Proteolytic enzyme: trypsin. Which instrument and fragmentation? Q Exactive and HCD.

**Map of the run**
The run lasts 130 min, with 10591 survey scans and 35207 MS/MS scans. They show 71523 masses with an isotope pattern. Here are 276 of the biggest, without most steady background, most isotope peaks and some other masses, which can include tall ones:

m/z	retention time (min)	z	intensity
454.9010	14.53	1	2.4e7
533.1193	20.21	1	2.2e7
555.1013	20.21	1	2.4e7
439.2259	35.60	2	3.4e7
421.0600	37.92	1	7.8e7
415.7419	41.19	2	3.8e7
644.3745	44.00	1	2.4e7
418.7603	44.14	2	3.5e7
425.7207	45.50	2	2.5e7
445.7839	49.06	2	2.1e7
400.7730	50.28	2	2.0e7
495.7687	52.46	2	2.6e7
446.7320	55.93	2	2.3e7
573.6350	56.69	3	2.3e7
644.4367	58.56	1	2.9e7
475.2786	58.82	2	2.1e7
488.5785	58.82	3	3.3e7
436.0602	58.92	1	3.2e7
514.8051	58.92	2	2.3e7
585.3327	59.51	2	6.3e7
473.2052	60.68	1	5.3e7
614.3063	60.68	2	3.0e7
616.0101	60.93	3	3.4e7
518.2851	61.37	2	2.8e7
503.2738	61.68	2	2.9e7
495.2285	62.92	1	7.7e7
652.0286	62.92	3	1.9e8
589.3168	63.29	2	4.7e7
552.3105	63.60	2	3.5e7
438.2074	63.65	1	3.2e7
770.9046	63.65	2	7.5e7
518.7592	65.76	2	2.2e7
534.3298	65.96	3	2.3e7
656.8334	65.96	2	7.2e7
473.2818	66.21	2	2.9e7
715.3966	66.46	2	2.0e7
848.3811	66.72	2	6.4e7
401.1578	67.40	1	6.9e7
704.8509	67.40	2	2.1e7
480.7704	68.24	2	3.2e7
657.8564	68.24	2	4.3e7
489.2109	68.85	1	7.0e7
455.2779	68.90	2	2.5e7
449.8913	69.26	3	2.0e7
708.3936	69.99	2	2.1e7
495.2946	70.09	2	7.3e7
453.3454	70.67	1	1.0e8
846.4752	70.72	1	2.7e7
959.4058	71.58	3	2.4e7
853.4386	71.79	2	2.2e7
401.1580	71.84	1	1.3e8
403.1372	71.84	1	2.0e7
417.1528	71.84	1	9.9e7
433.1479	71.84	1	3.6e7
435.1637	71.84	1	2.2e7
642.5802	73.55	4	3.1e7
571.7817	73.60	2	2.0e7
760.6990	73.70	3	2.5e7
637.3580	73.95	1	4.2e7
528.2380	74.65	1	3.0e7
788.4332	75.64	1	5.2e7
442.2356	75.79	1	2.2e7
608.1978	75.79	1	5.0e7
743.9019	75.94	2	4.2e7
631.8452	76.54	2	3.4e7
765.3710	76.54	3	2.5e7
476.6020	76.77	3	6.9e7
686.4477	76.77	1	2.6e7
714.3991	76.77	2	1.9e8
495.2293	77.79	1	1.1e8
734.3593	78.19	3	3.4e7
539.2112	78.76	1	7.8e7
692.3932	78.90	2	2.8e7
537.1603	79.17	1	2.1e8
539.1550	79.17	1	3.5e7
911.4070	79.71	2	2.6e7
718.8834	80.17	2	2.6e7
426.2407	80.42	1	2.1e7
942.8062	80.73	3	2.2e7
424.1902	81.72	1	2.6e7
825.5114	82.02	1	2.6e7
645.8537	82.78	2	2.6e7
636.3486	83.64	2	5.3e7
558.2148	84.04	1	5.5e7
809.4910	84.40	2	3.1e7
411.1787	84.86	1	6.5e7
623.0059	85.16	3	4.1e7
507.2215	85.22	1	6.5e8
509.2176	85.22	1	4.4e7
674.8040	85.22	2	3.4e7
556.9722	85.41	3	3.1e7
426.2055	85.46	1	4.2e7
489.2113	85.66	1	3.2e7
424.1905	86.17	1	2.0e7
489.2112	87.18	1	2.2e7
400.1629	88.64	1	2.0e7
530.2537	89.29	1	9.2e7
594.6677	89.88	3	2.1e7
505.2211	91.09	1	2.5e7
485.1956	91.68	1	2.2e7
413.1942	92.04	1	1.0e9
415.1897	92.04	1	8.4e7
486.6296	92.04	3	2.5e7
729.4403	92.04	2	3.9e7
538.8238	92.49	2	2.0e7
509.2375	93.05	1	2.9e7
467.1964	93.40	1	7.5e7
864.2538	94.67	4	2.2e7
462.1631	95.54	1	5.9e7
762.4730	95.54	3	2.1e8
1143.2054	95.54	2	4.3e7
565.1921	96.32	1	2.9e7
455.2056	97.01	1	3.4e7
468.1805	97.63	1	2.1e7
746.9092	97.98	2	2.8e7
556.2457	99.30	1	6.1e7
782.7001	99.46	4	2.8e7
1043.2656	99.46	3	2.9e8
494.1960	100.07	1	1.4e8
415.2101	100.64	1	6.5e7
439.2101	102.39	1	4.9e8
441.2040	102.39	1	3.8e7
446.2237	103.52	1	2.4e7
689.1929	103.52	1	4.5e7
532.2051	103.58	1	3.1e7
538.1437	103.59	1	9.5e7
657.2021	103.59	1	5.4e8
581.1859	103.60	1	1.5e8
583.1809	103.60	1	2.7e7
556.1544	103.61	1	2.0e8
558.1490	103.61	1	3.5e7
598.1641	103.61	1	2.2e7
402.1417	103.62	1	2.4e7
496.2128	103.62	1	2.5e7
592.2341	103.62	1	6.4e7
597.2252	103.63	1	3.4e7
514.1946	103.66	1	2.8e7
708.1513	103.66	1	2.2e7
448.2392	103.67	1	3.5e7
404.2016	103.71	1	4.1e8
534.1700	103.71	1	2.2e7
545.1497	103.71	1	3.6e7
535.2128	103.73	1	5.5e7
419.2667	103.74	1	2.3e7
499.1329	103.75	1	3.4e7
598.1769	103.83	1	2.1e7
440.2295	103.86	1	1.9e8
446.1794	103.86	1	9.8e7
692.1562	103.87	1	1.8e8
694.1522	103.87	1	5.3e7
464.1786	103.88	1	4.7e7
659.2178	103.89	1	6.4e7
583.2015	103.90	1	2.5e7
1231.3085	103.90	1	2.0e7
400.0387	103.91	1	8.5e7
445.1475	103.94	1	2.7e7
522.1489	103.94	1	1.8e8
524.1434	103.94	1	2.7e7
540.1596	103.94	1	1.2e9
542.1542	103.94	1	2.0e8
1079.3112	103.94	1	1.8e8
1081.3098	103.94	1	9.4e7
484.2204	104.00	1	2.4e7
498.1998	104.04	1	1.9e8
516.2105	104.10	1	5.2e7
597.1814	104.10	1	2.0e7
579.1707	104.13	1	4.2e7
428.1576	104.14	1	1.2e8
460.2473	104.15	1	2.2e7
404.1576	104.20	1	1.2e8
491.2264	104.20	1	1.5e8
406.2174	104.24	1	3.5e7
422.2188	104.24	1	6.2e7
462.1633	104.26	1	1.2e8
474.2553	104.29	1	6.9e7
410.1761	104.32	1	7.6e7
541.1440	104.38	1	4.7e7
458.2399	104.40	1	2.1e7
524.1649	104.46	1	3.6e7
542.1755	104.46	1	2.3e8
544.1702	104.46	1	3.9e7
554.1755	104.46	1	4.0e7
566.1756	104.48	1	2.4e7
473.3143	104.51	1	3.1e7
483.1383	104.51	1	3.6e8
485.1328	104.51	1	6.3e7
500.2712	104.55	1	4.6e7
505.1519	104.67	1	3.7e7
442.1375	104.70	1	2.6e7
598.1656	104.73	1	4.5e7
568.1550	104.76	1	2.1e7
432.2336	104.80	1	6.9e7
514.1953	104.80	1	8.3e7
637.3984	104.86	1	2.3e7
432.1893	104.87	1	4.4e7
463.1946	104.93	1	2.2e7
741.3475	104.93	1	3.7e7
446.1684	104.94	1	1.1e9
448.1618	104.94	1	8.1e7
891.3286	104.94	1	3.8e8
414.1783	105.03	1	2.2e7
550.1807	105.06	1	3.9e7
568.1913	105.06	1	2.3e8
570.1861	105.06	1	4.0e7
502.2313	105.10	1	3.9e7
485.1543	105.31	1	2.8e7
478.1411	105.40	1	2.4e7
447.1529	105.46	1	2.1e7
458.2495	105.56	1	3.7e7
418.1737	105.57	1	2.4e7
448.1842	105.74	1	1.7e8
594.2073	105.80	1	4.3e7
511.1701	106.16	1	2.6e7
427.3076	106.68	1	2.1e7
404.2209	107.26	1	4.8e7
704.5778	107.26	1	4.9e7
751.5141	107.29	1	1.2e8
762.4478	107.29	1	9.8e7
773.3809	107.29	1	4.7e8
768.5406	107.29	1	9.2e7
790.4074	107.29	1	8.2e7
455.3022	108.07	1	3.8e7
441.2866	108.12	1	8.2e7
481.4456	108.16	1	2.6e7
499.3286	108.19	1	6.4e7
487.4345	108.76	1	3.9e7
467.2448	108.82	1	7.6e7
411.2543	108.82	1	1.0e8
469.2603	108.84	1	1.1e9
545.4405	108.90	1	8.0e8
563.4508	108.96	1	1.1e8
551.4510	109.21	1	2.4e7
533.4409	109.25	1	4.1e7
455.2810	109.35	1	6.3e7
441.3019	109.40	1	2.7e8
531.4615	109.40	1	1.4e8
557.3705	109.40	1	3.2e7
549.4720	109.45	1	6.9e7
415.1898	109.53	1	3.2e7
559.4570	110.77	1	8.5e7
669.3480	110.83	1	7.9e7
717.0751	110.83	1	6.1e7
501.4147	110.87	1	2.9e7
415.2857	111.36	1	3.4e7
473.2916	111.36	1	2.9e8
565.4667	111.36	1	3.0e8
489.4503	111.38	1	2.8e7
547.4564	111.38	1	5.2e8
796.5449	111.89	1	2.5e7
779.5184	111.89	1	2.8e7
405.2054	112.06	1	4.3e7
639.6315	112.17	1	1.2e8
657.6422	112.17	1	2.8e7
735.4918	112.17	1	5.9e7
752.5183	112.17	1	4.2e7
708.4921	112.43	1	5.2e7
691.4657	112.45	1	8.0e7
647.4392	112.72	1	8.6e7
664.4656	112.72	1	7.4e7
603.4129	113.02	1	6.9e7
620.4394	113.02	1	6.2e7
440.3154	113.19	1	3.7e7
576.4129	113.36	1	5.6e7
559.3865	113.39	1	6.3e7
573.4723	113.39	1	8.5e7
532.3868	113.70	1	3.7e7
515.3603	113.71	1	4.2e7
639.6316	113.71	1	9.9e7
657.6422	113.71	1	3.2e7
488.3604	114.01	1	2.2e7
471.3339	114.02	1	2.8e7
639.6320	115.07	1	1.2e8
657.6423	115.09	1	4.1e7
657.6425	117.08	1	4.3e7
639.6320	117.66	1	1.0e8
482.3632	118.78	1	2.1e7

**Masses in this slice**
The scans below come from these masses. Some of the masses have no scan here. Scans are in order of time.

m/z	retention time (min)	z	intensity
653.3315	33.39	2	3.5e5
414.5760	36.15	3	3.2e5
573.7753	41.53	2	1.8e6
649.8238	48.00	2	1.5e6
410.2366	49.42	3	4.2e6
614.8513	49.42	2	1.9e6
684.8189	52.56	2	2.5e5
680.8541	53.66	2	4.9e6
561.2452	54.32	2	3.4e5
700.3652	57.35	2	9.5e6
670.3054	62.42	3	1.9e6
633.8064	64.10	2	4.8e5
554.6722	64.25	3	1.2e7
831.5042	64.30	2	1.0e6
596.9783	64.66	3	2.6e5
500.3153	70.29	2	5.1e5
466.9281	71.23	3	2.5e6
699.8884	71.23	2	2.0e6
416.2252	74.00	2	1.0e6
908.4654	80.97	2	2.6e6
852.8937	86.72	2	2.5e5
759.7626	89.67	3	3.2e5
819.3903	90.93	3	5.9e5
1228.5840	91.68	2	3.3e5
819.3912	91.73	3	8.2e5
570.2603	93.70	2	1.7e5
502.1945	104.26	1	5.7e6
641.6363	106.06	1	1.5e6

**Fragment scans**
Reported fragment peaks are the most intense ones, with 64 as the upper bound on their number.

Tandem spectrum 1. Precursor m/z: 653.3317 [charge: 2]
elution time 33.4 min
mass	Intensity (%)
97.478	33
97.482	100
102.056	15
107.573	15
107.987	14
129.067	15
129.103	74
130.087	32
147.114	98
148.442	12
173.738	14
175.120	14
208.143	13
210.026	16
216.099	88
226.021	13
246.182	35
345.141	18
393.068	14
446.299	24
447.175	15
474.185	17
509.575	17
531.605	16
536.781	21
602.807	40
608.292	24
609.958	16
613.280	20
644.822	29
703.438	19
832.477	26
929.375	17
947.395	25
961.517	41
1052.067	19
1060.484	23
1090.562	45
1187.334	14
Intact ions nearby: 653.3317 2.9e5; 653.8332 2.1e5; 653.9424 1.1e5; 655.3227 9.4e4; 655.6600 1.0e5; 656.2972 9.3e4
Interpretation: TNEEEKESIVK
Assignment confidence: confident
Fragment matches: {"102.056": "imm(E)", "129.103": "y1-H2O", "130.087": "y1-NH3", "147.114": "y1", "216.099": "b2", "246.182": "y2", "345.141": "b3", "446.299": "y4", "474.185": "b4", "536.781": "y9-H2O++", "602.807": "y10++", "644.822": "prec-NH3++", "703.438": "y6", "832.477": "y7", "947.395": "b8", "961.517": "y8", "1060.484": "b9", "1090.562": "y9"}

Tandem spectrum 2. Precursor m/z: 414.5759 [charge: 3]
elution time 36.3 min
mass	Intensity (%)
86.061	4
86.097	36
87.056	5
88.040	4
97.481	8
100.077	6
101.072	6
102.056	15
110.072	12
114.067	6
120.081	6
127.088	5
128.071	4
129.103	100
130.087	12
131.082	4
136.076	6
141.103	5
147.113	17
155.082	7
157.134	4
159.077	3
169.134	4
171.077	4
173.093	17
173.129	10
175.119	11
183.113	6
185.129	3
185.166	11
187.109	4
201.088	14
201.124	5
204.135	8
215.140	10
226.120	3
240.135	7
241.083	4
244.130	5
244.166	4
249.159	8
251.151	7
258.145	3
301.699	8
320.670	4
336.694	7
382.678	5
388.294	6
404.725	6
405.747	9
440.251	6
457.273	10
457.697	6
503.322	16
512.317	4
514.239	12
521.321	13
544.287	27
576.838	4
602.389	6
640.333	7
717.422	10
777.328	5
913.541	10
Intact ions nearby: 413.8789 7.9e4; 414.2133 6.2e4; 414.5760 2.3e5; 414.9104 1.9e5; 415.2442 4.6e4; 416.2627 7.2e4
Interpretation: AEKPVDVDKIK
Assignment confidence: confident
Fragment matches: {"86.097": "imm(L/I)", "88.040": "imm(D)", "102.056": "imm(E)", "129.103": "y1-H2O", "130.087": "y1-NH3", "147.113": "y1", "173.093": "a2", "201.088": "b2", "301.699": "y5++", "320.670": "b6++", "388.294": "y3", "440.251": "int. KPVD", "457.273": "y8++", "503.322": "y4", "512.317": "y9-H2O++", "521.321": "y9++", "576.838": "y10-H2O++", "602.389": "y5", "640.333": "b6", "717.422": "y6", "913.541": "y8"}

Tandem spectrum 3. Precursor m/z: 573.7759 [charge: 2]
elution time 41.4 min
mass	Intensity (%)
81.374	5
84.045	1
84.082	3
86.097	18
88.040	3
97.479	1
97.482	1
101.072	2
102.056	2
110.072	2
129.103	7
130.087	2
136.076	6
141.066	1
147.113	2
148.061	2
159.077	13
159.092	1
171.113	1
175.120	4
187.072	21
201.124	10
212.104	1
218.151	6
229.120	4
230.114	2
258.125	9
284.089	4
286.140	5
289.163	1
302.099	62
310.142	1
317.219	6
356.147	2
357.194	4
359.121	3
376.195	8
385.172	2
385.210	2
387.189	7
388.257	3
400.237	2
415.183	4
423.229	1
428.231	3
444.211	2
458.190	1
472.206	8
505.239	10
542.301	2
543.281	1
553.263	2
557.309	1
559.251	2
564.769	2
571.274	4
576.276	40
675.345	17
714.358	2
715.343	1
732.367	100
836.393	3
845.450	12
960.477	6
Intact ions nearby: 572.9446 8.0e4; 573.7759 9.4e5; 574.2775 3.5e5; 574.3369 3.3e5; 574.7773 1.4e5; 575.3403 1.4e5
Interpretation: DADIGVAESNR
Assignment confidence: confident
Fragment matches: {"84.045": "imm(E-H2O)", "86.097": "imm(L/I)", "88.040": "a1", "102.056": "imm(E)", "159.077": "a2", "171.113": "int. IG", "175.120": "y1", "187.072": "b2", "201.124": "int. DI-CO", "229.120": "int. DI", "284.089": "b3-H2O", "286.140": "int. DIG", "289.163": "y2", "302.099": "b3", "376.195": "y3", "385.210": "int. DIGV", "387.189": "a4", "415.183": "b4", "423.229": "y8++", "444.211": "a5", "472.206": "b5", "505.239": "y4", "543.281": "a6", "553.263": "b6-H2O", "559.251": "y5-NH3", "564.769": "prec-H2O++", "571.274": "b6", "576.276": "y5", "675.345": "y6", "714.358": "y7-H2O", "715.343": "y7-NH3", "732.367": "y7", "845.450": "y8", "960.477": "y9"}

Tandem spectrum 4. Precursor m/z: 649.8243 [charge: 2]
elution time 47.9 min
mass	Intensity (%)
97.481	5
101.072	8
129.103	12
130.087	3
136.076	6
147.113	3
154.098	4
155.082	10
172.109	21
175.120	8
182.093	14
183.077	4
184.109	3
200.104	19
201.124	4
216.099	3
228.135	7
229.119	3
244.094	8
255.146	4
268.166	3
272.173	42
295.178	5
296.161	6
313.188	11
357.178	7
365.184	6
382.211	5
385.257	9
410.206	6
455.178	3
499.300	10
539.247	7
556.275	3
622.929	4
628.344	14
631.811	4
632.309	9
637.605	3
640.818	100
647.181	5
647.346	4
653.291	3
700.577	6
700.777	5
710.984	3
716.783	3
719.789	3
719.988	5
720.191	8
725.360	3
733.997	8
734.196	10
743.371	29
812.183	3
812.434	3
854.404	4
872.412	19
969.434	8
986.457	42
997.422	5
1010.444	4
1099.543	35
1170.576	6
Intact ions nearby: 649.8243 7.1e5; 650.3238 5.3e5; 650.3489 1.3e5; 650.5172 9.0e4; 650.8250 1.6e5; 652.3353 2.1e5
Interpretation: QALNEDENLPR
Assignment confidence: confident
Fragment matches: {"101.072": "a1", "172.109": "a2", "175.120": "y1", "182.093": "b2-H2O", "183.077": "b2-NH3", "200.104": "b2", "216.099": "int. NE-CO", "228.135": "int. LN", "244.094": "int. NE", "255.146": "y2-NH3", "272.173": "y2", "295.178": "b3-H2O", "296.161": "b3-NH3", "313.188": "b3", "357.178": "int. LNE", "385.257": "y3", "410.206": "b4-NH3", "499.300": "y4", "539.247": "b5-NH3", "556.275": "b5", "628.344": "y5", "640.818": "prec-H2O++", "653.291": "b6-H2O", "725.360": "y6-H2O", "743.371": "y6", "854.404": "y7-H2O", "872.412": "y7", "969.434": "y8-NH3", "986.457": "y8", "1010.444": "b9-NH3", "1099.543": "y9", "1170.576": "y10"}

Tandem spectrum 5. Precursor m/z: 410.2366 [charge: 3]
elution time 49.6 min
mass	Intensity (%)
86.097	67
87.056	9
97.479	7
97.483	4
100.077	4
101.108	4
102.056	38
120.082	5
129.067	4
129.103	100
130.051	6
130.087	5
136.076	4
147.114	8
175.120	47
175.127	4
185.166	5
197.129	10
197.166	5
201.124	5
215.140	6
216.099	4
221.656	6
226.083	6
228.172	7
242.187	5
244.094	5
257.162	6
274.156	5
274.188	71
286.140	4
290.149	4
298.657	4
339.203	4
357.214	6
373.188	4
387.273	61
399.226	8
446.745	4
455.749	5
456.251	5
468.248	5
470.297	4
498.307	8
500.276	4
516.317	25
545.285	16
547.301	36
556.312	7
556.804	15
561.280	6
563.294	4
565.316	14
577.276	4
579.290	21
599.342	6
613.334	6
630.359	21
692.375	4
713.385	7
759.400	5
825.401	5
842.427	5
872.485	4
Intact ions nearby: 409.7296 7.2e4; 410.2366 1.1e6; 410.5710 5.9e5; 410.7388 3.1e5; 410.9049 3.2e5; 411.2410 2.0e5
Interpretation: VKELENELVR
Assignment confidence: confident
Fragment matches: {"86.097": "imm(L/I)", "87.056": "imm(N)", "101.108": "imm(K)", "102.056": "imm(E)", "175.120": "y1", "216.099": "int. EN-CO", "226.083": "int. EN-H2O", "228.172": "b2", "244.094": "int. EN", "257.162": "y2-NH3", "274.188": "y2", "339.203": "b3-H2O", "357.214": "b3", "387.273": "y3", "470.297": "b4", "498.307": "y4-H2O", "500.276": "int. KELE", "516.317": "y4", "556.312": "y9-H2O++", "556.804": "y9-NH3++", "565.316": "y9++", "599.342": "b5", "613.334": "y5-NH3", "630.359": "y5", "713.385": "b6", "759.400": "y6", "825.401": "b7-NH3", "842.427": "b7", "872.485": "y7"}

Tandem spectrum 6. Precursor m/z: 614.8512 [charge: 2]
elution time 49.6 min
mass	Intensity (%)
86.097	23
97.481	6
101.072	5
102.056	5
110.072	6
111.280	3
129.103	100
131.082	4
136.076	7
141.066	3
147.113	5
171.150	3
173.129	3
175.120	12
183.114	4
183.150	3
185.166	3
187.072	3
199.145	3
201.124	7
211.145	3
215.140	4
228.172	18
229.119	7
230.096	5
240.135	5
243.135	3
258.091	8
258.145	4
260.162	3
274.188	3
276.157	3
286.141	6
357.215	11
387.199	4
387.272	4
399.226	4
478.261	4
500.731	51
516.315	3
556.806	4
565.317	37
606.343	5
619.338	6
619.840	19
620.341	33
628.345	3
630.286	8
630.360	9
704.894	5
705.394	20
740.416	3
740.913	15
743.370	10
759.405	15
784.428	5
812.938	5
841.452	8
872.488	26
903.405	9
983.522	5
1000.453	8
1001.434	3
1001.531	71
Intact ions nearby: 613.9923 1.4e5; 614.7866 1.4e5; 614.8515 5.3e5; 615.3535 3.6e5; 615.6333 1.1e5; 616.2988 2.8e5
Same neutral mass as scan 5, at another charge and at about the same time. The peaks in common include that scan's y1, y2, y3, y4, y5, y6, y7 and y9++.
Interpretation: VKELENELVR
Assignment confidence: confident
Fragment matches: {"86.097": "imm(L/I)", "102.056": "imm(E)", "175.120": "y1", "211.145": "b2-NH3", "228.172": "b2", "274.188": "y2", "357.215": "b3", "387.272": "y3", "478.261": "b8++", "516.315": "y4", "556.806": "y9-NH3++", "565.317": "y9++", "606.343": "prec-NH3++", "630.360": "y5", "759.405": "y6", "872.488": "y7", "983.522": "y8-H2O", "1001.531": "y8"}

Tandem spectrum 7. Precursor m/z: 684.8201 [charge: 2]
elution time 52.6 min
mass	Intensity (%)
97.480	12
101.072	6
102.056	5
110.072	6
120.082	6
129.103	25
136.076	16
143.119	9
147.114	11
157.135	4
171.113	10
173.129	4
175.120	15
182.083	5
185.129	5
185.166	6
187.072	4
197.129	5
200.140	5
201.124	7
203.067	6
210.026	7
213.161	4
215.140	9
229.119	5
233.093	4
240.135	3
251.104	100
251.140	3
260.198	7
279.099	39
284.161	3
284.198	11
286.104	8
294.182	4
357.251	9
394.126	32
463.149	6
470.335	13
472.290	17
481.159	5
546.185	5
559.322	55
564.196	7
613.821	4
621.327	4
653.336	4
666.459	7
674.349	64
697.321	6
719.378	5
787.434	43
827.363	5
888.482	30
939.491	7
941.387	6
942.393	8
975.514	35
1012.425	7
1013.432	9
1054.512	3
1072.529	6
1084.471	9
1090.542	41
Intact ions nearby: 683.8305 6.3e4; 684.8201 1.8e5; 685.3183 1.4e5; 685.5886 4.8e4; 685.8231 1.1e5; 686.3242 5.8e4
Interpretation: DYDSTLDSPTVR
Assignment confidence: confident
Fragment matches: {"136.076": "imm(Y)", "173.129": "int. TV-CO", "175.120": "y1", "197.129": "int. TL-H2O", "201.124": "int. TV", "203.067": "int. DS", "215.140": "int. TL", "229.119": "int. LD", "251.104": "a2", "279.099": "b2", "394.126": "b3", "463.149": "b4-H2O", "472.290": "y4", "481.159": "b4", "559.322": "y5", "564.196": "b5-H2O", "674.349": "y6", "787.434": "y7", "888.482": "y8", "975.514": "y9", "1072.529": "y10-H2O", "1090.542": "y10"}

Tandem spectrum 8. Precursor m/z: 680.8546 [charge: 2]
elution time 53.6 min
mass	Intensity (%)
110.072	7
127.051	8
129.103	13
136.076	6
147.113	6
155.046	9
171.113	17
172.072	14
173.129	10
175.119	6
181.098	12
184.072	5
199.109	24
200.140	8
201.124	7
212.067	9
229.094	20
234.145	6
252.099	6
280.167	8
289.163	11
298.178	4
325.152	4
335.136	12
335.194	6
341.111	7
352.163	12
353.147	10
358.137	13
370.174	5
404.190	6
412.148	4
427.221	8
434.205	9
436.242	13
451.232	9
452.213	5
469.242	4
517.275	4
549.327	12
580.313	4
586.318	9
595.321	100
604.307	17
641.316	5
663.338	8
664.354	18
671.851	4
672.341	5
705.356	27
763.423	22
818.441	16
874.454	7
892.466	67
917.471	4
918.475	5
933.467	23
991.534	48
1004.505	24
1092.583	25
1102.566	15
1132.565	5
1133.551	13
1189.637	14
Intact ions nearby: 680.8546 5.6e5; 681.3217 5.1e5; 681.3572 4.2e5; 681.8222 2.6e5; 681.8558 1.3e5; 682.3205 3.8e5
Interpretation: GNPTVEVDITTSK
Assignment confidence: confident
Fragment matches: {"129.103": "y1-H2O", "147.113": "y1", "155.046": "b2-NH3", "171.113": "int. PT-CO", "172.072": "b2", "173.129": "int. TV-CO", "181.098": "int. PT-H2O", "199.109": "int. PT", "201.124": "int. TV", "234.145": "y2", "252.099": "b3-NH3", "280.167": "int. PTV-H2O", "298.178": "int. PTV", "335.194": "y3", "352.163": "b4-H2O", "353.147": "b4-NH3", "370.174": "b4", "427.221": "int. PTVE", "436.242": "y4", "451.232": "b5-H2O", "452.213": "b5-NH3", "469.242": "b5", "549.327": "y5", "586.318": "y11-H2O++", "595.321": "y11++", "641.316": "int. PTVEVD", "664.354": "y6", "671.851": "prec-H2O++", "672.341": "prec-NH3++", "763.423": "y7", "874.454": "y8-H2O", "892.466": "y8", "991.534": "y9", "1092.583": "y10", "1189.637": "y11"}

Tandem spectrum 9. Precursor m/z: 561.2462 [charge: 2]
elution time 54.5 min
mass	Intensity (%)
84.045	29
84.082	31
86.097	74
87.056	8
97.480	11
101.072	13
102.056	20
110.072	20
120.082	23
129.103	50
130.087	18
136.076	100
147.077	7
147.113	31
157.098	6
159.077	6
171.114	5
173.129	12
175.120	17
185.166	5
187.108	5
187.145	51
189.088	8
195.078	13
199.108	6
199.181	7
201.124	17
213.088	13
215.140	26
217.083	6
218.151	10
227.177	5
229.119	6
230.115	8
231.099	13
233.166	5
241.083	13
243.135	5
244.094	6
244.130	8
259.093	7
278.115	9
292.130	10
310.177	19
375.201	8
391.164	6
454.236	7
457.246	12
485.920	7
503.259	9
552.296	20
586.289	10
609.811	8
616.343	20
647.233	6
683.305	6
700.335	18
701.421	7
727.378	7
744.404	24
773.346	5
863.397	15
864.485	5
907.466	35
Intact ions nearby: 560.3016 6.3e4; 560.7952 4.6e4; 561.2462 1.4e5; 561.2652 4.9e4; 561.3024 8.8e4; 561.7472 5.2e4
Interpretation: EEYNEFYK
Assignment confidence: confident
Fragment matches: {"84.045": "imm(E-H2O)", "84.082": "imm(K-NH3)", "87.056": "imm(N)", "102.056": "a1", "120.082": "imm(F)", "129.103": "y1-H2O", "130.087": "y1-NH3", "136.076": "imm(Y)", "147.113": "y1", "231.099": "a2", "241.083": "b2-H2O", "259.093": "b2", "310.177": "y2", "391.164": "int. NEF", "457.246": "y3", "586.289": "y4", "647.233": "b5-H2O", "683.305": "y5-NH3", "700.335": "y5", "863.397": "y6"}

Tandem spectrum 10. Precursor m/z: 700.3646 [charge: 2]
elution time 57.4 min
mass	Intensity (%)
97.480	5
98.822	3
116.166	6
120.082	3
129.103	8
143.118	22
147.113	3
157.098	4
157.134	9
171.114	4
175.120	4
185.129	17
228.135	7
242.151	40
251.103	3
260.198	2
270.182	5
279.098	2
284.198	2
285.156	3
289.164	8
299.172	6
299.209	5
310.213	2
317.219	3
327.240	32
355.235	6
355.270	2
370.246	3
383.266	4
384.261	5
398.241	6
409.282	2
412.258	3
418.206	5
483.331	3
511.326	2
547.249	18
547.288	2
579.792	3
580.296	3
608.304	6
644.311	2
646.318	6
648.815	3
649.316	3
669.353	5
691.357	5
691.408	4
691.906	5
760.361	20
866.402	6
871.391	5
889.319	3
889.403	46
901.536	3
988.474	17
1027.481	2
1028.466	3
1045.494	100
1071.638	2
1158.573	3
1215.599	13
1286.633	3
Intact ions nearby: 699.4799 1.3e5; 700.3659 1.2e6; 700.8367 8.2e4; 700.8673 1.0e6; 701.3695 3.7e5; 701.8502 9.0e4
Interpretation: LAGIGVENVEENR
Assignment confidence: confident
Fragment matches: {"129.103": "int. GV-CO", "143.118": "int. GI-CO", "157.098": "int. GV", "157.134": "a2", "171.114": "int. GI", "175.120": "y1", "185.129": "b2", "228.135": "int. GIG", "242.151": "b3", "270.182": "int. IGV", "289.164": "y2", "299.172": "int. AGIG", "327.240": "a4", "355.235": "b4", "384.261": "a5", "412.258": "b5", "418.206": "y3", "483.331": "a6", "511.326": "b6", "547.249": "y4", "579.792": "y10++", "580.296": "y10++ isotope", "608.304": "y11++", "646.318": "y5", "691.357": "prec-H2O++", "760.361": "y6", "871.391": "y7-H2O", "889.403": "y7", "988.474": "y8", "1027.481": "y9-H2O", "1028.466": "y9-NH3", "1045.494": "y9", "1158.573": "y10", "1215.599": "y11", "1286.633": "y12"}

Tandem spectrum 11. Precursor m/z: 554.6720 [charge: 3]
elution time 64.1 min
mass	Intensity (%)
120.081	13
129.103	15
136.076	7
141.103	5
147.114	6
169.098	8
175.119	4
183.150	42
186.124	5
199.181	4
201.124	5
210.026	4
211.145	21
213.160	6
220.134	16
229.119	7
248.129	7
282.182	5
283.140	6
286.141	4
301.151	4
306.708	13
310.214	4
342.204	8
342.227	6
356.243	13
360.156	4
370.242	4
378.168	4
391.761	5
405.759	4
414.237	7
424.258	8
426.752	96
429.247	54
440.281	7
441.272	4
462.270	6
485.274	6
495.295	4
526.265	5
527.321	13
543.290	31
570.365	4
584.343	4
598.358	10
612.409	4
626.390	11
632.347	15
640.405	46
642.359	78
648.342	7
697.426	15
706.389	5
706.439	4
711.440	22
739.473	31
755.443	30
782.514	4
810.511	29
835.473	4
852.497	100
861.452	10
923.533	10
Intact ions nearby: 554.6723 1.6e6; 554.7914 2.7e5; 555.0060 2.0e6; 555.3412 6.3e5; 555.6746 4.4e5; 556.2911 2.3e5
Interpretation: LGKDILVAPIVNPGQK
Assignment confidence: confident
Fragment matches: {"129.103": "y1-H2O", "141.103": "b3-H2O++", "147.114": "y1", "169.098": "int. AP", "183.150": "int. PI-CO", "186.124": "int. GK", "201.124": "int. DI-CO", "211.145": "int. PI", "213.160": "int. LV", "229.119": "int. DI", "282.182": "b3-NH3", "283.140": "int. PGQ", "301.151": "int. GKD", "310.214": "int. PIV", "342.204": "int. DIL", "370.242": "b7++", "405.759": "b8++", "414.237": "b4", "424.258": "int. PIVN", "426.752": "y8++", "429.247": "y4", "441.272": "int. DILV", "462.270": "y9++", "526.265": "y5-NH3", "527.321": "b5", "543.290": "y5", "612.409": "a6", "640.405": "b6", "642.359": "y6", "739.473": "b7", "755.443": "y7", "782.514": "a8", "810.511": "b8", "835.473": "y8-NH3", "852.497": "y8", "923.533": "y9"}

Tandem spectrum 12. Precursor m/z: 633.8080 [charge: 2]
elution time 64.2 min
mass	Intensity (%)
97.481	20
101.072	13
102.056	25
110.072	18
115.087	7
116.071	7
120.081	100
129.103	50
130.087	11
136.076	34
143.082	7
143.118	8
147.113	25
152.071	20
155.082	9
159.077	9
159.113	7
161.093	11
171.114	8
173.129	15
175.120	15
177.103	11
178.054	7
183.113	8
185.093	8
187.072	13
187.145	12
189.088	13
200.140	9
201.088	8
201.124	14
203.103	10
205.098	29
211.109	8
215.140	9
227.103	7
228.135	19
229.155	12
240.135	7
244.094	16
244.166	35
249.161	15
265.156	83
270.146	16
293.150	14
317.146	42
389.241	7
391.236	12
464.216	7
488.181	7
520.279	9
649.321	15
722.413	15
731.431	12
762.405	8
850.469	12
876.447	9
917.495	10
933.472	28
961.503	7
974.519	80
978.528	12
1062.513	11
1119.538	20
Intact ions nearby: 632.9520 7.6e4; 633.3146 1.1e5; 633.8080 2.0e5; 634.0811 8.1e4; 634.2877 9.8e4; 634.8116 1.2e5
Interpretation: FGEGNLEEFPK
Assignment confidence: confident
Fragment matches: {"102.056": "imm(E)", "120.081": "imm(F)", "129.103": "y1-H2O", "130.087": "y1-NH3", "147.113": "y1", "177.103": "a2", "205.098": "b2", "244.094": "int. GEG", "244.166": "y2", "391.236": "y3", "488.181": "b5-NH3", "520.279": "y4", "649.321": "y5", "762.405": "y6", "876.447": "y7", "933.472": "y8", "1062.513": "y9", "1119.538": "y10"}

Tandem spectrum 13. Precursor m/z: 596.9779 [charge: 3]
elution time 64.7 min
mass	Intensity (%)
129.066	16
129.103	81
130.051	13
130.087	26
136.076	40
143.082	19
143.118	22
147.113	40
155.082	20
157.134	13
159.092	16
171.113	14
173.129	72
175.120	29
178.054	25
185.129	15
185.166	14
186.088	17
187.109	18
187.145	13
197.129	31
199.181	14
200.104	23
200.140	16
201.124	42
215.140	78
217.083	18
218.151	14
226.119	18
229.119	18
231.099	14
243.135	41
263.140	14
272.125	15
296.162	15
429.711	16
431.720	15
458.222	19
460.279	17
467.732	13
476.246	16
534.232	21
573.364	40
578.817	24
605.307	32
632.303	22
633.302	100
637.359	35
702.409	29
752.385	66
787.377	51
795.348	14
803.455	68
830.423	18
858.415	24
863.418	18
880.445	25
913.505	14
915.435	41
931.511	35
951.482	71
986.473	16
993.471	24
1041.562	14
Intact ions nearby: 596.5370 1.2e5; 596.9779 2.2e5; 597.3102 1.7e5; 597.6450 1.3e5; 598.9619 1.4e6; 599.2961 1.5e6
Interpretation: DDRFVPGAGATEIELAK
Assignment confidence: confident
Fragment matches: {"129.103": "y1-H2O", "130.087": "y1-NH3", "147.113": "y1", "186.088": "int. GAG", "200.104": "int. AGA", "200.140": "y2-H2O", "201.124": "y2-NH3", "218.151": "y2", "226.119": "int. PGA", "429.711": "b8++", "458.222": "b9++", "460.279": "y4", "534.232": "b4", "573.364": "y5", "578.817": "y12++", "605.307": "a5", "633.302": "b5", "702.409": "y6", "787.377": "b7", "803.455": "y7", "830.423": "a8", "858.415": "b8", "913.505": "y9-H2O", "915.435": "b9", "931.511": "y9", "986.473": "b10", "1041.562": "y11-H2O"}

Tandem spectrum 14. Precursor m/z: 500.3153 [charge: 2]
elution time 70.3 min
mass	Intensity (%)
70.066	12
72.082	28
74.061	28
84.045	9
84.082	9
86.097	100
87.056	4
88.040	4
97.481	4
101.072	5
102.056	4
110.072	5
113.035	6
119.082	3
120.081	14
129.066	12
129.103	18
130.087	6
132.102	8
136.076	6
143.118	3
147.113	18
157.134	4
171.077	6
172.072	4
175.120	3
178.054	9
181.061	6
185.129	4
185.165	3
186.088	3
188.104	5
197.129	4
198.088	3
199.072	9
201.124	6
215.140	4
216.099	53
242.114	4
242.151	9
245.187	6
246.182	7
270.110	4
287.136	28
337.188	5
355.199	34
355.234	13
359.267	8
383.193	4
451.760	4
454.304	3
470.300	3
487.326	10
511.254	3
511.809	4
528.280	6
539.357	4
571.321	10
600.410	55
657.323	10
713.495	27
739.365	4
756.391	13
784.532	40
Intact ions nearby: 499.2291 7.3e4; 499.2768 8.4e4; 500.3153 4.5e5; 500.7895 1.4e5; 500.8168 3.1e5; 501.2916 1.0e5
Interpretation: TNAILQLVK
Assignment confidence: confident
Fragment matches: {"72.082": "imm(V)", "74.061": "a1", "84.045": "imm(Q-NH3)", "84.082": "imm(K-NH3)", "86.097": "imm(L/I)", "87.056": "imm(N)", "101.072": "imm(Q)", "129.103": "y1-H2O", "130.087": "y1-NH3", "147.113": "y1", "157.134": "int. AI-CO", "185.129": "int. AI", "186.088": "int. NA", "188.104": "a2", "198.088": "b2-H2O", "199.072": "b2-NH3", "216.099": "b2", "242.151": "int. LQ", "246.182": "y2", "270.110": "b3-NH3", "287.136": "b3", "355.234": "int. ILQ", "359.267": "y3", "383.193": "b4-NH3", "454.304": "int. LQLV", "470.300": "y4-NH3", "487.326": "y4", "600.410": "y5", "713.495": "y6", "784.532": "y7"}

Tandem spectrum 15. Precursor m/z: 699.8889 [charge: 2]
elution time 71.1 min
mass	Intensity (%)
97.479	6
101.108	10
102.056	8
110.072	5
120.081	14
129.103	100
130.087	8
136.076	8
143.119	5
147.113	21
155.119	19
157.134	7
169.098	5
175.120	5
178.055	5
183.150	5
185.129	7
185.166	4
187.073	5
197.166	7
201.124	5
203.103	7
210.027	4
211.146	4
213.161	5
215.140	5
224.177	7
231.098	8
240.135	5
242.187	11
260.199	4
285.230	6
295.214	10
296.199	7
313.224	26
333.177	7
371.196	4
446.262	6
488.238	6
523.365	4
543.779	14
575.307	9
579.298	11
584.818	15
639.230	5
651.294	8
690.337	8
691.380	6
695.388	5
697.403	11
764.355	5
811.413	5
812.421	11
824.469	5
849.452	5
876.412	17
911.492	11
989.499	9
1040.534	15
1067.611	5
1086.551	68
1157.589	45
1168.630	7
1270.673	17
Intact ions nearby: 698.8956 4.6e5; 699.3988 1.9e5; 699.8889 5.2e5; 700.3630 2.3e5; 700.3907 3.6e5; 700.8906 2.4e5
Interpretation: KLAPIWDELGEK
Assignment confidence: confident
Fragment matches: {"101.108": "a1", "102.056": "imm(E)", "129.103": "y1-H2O", "130.087": "y1-NH3", "147.113": "y1", "157.134": "int. LA-CO", "169.098": "int. AP", "183.150": "int. PI-CO", "185.129": "int. LA", "187.073": "int. GE", "211.146": "int. PI", "224.177": "b2-H2O", "242.187": "b2", "285.230": "a3", "295.214": "b3-H2O", "296.199": "b3-NH3", "313.224": "b3", "333.177": "y3", "446.262": "y4", "523.365": "b5", "543.779": "y9++", "575.307": "y5", "579.298": "y10++", "690.337": "y6", "691.380": "prec-NH3++", "824.469": "b7", "876.412": "y7", "989.499": "y8", "1086.551": "y9", "1157.589": "y10", "1270.673": "y11"}

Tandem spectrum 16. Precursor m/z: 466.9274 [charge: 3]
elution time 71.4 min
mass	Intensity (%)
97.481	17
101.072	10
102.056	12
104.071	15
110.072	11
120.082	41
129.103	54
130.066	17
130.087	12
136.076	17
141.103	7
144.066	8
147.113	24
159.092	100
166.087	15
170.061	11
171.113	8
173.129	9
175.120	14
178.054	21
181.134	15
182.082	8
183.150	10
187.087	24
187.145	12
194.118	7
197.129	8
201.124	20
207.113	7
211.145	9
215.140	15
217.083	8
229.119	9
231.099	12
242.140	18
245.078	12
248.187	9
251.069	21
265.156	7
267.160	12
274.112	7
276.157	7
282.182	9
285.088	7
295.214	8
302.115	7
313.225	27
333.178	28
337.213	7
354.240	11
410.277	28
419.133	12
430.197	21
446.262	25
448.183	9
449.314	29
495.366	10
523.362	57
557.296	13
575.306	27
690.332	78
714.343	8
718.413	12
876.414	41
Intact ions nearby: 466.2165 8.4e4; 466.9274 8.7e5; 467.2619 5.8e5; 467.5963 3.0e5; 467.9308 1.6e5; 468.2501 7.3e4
The same neutral mass as scan 15, in a different charge state and at about the same time. Recurring here: that scan's b3, b5, y1, y3, y4, y5, y6 and y7.
Interpretation: KLAPIWDELGEK
Assignment confidence: confident
Fragment matches: {"102.056": "imm(E)", "129.103": "y1-H2O", "130.087": "y1-NH3", "147.113": "y1", "159.092": "imm(W)", "171.113": "int. LG", "183.150": "int. PI-CO", "197.129": "b4-NH3++", "211.145": "int. PI", "217.083": "int. DE-CO", "245.078": "int. DE", "276.157": "y2", "282.182": "int. LAP", "295.214": "b3-H2O", "302.115": "int. WD", "313.225": "b3", "333.178": "y3", "410.277": "b4", "430.197": "y7-NH3++", "446.262": "y4", "495.366": "a5", "523.362": "b5", "557.296": "y5-H2O", "575.306": "y5", "690.332": "y6", "876.414": "y7"}

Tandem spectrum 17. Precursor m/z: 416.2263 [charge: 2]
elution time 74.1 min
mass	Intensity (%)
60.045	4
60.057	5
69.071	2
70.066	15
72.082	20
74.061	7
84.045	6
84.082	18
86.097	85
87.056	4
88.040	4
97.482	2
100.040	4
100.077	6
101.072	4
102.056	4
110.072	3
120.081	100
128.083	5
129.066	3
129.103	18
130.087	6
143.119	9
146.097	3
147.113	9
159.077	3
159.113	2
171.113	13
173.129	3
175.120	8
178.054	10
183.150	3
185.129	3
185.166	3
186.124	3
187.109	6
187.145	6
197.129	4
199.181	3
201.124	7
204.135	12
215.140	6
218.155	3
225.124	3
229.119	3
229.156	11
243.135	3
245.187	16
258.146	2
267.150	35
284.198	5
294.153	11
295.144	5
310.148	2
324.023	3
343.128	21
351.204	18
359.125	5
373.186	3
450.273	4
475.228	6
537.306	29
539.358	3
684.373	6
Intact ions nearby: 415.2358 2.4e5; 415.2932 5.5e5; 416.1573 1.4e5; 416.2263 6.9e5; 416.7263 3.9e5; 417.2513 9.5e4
Interpretation: FFSVFGK
Assignment confidence: confident
Fragment matches: {"60.045": "imm(S)", "72.082": "imm(V)", "84.082": "imm(K-NH3)", "120.081": "imm(F)", "129.103": "y1-H2O", "130.087": "y1-NH3", "147.113": "y1", "186.124": "y2-H2O", "187.109": "y2-NH3", "204.135": "y2", "267.150": "a2", "295.144": "b2", "351.204": "y3", "450.273": "y4", "537.306": "y5", "684.373": "y6"}

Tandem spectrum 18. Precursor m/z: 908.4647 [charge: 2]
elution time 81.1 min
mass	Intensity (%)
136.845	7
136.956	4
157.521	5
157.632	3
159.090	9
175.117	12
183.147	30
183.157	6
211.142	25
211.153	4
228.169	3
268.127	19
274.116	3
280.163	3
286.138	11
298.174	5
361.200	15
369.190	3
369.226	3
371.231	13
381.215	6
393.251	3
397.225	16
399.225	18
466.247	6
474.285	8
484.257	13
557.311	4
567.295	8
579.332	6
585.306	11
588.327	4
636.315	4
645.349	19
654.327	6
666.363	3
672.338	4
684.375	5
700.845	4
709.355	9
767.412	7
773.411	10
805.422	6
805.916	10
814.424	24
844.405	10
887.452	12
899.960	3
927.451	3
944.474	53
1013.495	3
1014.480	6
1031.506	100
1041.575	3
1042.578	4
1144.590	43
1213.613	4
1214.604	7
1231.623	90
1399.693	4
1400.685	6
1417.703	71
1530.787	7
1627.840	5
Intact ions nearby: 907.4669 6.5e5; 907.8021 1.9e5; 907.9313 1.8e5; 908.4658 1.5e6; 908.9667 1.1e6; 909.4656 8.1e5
Interpretation: SAPIWNLSGNQGNLWR via the M+3 peak
Assignment confidence: leaning
Other possibilities: SAPIWN[Deamidated]LSGNQGNLWR via the M+2 peak (doubtful)
Either deamidation, or the instrument picked a heavier isotope.
Fragment matches, taking the likeliest candidate: {"159.090": "imm(W)", "175.117": "y1", "361.200": "y2", "397.225": "int. PIW", "474.285": "y3", "588.327": "y4", "645.349": "y5", "773.411": "y6", "887.452": "y7", "927.451": "y8-NH3", "944.474": "y8", "1013.495": "y9-H2O", "1014.480": "y9-NH3", "1031.506": "y9", "1144.590": "y10"}

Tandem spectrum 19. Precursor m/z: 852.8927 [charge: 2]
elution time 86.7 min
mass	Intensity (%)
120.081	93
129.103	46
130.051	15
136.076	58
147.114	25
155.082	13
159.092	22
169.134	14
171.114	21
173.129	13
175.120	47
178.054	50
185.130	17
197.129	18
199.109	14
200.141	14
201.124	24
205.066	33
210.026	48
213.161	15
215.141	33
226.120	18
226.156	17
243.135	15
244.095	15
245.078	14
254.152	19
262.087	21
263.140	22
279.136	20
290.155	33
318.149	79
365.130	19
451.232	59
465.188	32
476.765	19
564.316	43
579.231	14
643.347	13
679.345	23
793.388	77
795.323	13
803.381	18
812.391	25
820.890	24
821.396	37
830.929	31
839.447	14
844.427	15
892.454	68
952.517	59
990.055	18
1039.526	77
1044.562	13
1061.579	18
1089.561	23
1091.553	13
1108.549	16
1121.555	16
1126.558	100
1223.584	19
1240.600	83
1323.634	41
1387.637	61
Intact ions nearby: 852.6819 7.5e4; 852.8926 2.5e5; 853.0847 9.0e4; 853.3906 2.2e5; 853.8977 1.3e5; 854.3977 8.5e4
Interpretation: M[Oxidation]GIM[Oxidation]NSFVNDIFER
Assignment confidence: confident
Fragment matches: {"120.081": "imm(F)", "171.114": "int. GI", "175.120": "y1", "205.066": "b2", "254.152": "b3-CH4SO", "262.087": "int. M[Oxidation]N", "290.155": "a3", "318.149": "b3", "451.232": "y3", "465.188": "b4", "564.316": "y4", "579.231": "b5", "679.345": "y5", "793.388": "y6", "795.323": "b7-H2O", "820.890": "prec-CH4SO++", "821.396": "prec-CH4SO++ isotope", "892.454": "y7", "1039.526": "y8", "1108.549": "y9-H2O", "1126.558": "y9", "1223.584": "y10-NH3", "1240.600": "y10", "1323.634": "y11-CH4SO", "1387.637": "y11"}

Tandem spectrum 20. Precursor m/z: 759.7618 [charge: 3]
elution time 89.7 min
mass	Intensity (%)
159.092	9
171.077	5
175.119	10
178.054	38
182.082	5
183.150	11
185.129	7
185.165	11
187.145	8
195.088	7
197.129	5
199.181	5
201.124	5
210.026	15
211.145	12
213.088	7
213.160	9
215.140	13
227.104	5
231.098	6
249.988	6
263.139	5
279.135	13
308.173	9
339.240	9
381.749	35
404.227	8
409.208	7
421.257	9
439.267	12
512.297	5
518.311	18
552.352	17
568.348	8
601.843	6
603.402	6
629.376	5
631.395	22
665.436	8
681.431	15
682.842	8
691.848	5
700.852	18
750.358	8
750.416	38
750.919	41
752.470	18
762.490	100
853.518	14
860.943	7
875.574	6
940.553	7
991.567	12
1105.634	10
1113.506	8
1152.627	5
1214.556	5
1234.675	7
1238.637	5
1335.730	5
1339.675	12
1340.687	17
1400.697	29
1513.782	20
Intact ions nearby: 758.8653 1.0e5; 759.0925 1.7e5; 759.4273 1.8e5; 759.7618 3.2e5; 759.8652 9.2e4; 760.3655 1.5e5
Interpretation: no peptide assigned

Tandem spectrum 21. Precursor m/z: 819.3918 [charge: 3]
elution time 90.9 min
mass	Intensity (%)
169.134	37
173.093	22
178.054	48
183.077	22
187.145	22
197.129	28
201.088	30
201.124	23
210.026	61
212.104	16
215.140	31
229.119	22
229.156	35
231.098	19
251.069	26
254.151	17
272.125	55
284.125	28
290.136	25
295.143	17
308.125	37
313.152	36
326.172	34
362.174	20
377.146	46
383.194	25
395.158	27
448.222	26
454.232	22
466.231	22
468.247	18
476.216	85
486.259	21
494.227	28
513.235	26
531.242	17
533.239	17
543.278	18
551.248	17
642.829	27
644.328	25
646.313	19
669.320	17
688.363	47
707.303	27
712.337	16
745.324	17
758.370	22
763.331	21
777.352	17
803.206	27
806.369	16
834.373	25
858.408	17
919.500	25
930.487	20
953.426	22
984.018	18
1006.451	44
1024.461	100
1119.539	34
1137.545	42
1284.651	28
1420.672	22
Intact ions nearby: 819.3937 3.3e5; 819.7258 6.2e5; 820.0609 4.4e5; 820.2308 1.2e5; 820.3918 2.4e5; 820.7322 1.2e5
Interpretation: SGYSVGSSVEAIATEIM[Oxidation]TNGPVEAA
Assignment confidence: fairly confident
Fragment matches: {"254.151": "int. GPV", "272.125": "y3-H2O", "290.136": "y3", "308.125": "b3", "326.172": "int. PVE", "362.174": "int. IM[Oxidation]T", "377.146": "b4-H2O", "383.194": "int. GPVE", "395.158": "b4", "466.231": "a5", "468.247": "y5-H2O", "476.216": "b5-H2O", "486.259": "y5", "494.227": "b5", "533.239": "b6-H2O", "543.278": "y6", "551.248": "b6", "707.303": "b8-H2O", "758.370": "y8", "806.369": "b9-H2O", "953.426": "b10", "1006.451": "b11-H2O", "1024.461": "b11", "1119.539": "b12-H2O", "1137.545": "b12", "1420.672": "b15-H2O"}

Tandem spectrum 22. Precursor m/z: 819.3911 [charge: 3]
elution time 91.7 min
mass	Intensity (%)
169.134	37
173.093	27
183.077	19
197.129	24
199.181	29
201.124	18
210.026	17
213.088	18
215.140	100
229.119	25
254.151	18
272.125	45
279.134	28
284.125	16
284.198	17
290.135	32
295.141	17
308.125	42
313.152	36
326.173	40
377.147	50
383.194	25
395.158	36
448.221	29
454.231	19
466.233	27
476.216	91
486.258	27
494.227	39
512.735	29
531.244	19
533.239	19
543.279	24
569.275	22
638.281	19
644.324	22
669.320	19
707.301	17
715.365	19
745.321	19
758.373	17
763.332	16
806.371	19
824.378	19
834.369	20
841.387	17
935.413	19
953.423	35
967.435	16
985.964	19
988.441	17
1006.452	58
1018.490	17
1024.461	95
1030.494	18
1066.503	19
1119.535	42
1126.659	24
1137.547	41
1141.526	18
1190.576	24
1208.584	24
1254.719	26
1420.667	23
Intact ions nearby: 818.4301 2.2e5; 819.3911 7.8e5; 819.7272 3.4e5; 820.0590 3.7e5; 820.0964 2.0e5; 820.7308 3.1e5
Same precursor as scan 21. Shared peaks include scan 21's b5, b10, b11, b12, y3, y5, y6 and y8.
Interpretation: SGYSVGSSVEAIATEIM[Oxidation]TNGPVEAA
Assignment confidence: confident
Fragment matches: {"169.134": "int. PV-CO", "173.093": "int. AT", "197.129": "int. PV", "201.124": "int. VE-CO", "229.119": "int. VE", "254.151": "int. GPV", "272.125": "y3-H2O", "290.135": "y3", "308.125": "b3", "326.173": "int. PVE", "377.147": "b4-H2O", "383.194": "int. GPVE", "395.158": "b4", "466.233": "a5", "476.216": "b5-H2O", "486.258": "y5", "494.227": "b5", "533.239": "b6-H2O", "543.279": "y6", "638.281": "b7", "707.301": "b8-H2O", "758.373": "y8", "806.371": "b9-H2O", "824.378": "b9", "935.413": "b10-H2O", "953.423": "b10", "1006.452": "b11-H2O", "1018.490": "y10", "1024.461": "b11", "1119.535": "b12-H2O", "1137.547": "b12", "1190.576": "b13-H2O", "1208.584": "b13", "1420.667": "b15-H2O"}

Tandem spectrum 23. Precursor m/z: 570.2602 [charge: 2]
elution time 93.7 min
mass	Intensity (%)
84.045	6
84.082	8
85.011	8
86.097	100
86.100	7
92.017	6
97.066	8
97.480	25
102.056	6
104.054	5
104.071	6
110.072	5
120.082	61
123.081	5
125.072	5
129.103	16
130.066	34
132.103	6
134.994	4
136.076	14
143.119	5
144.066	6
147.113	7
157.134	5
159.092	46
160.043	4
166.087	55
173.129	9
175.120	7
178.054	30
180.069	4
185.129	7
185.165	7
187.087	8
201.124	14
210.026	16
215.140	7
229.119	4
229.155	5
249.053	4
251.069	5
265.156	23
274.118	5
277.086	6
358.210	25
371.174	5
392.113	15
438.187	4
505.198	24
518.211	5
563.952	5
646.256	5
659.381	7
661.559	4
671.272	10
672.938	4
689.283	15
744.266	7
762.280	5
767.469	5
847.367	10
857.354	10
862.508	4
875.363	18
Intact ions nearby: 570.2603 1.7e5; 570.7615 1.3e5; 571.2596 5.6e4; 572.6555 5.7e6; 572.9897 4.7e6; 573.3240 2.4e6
Interpretation: M[Oxidation]EDLPSWVF
Assignment confidence: confident
Fragment matches: {"84.045": "imm(E-H2O)", "86.097": "imm(L/I)", "102.056": "imm(E)", "104.054": "imm(M)", "120.082": "imm(F)", "159.092": "imm(W)", "166.087": "y1", "201.124": "int. DL-CO", "229.119": "int. DL", "265.156": "y2", "274.118": "int. SW", "277.086": "b2", "371.174": "int. PSW", "392.113": "b3", "505.198": "b4", "671.272": "b6-H2O", "689.283": "b6", "847.367": "a7", "857.354": "b7-H2O", "875.363": "b7"}

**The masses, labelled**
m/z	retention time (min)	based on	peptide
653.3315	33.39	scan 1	TNEEEKESIVK
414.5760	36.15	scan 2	AEKPVDVDKIK
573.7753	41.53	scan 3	DADIGVAESNR
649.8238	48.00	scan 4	QALNEDENLPR
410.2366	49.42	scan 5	VKELENELVR
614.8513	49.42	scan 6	VKELENELVR
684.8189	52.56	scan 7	DYDSTLDSPTVR
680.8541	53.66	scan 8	GNPTVEVDITTSK
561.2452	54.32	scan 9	EEYNEFYK
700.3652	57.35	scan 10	LAGIGVENVEENR
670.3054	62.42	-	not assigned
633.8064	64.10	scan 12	FGEGNLEEFPK
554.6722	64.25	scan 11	LGKDILVAPIVNPGQK
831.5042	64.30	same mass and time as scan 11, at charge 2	LGKDILVAPIVNPGQK
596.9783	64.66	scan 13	DDRFVPGAGATEIELAK
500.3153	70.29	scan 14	TNAILQLVK
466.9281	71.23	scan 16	KLAPIWDELGEK
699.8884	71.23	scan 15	KLAPIWDELGEK
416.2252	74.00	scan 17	FFSVFGK
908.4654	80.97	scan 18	SAPIWNLSGNQGNLWR via the M+3 peak (uncertain)
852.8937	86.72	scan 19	M[Oxidation]GIM[Oxidation]NSFVNDIFER
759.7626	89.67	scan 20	not assigned
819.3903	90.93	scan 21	SGYSVGSSVEAIATEIM[Oxidation]TNGPVEAA
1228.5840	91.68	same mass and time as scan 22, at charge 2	SGYSVGSSVEAIATEIM[Oxidation]TNGPVEAA
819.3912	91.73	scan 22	SGYSVGSSVEAIATEIM[Oxidation]TNGPVEAA
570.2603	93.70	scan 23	M[Oxidation]EDLPSWVF
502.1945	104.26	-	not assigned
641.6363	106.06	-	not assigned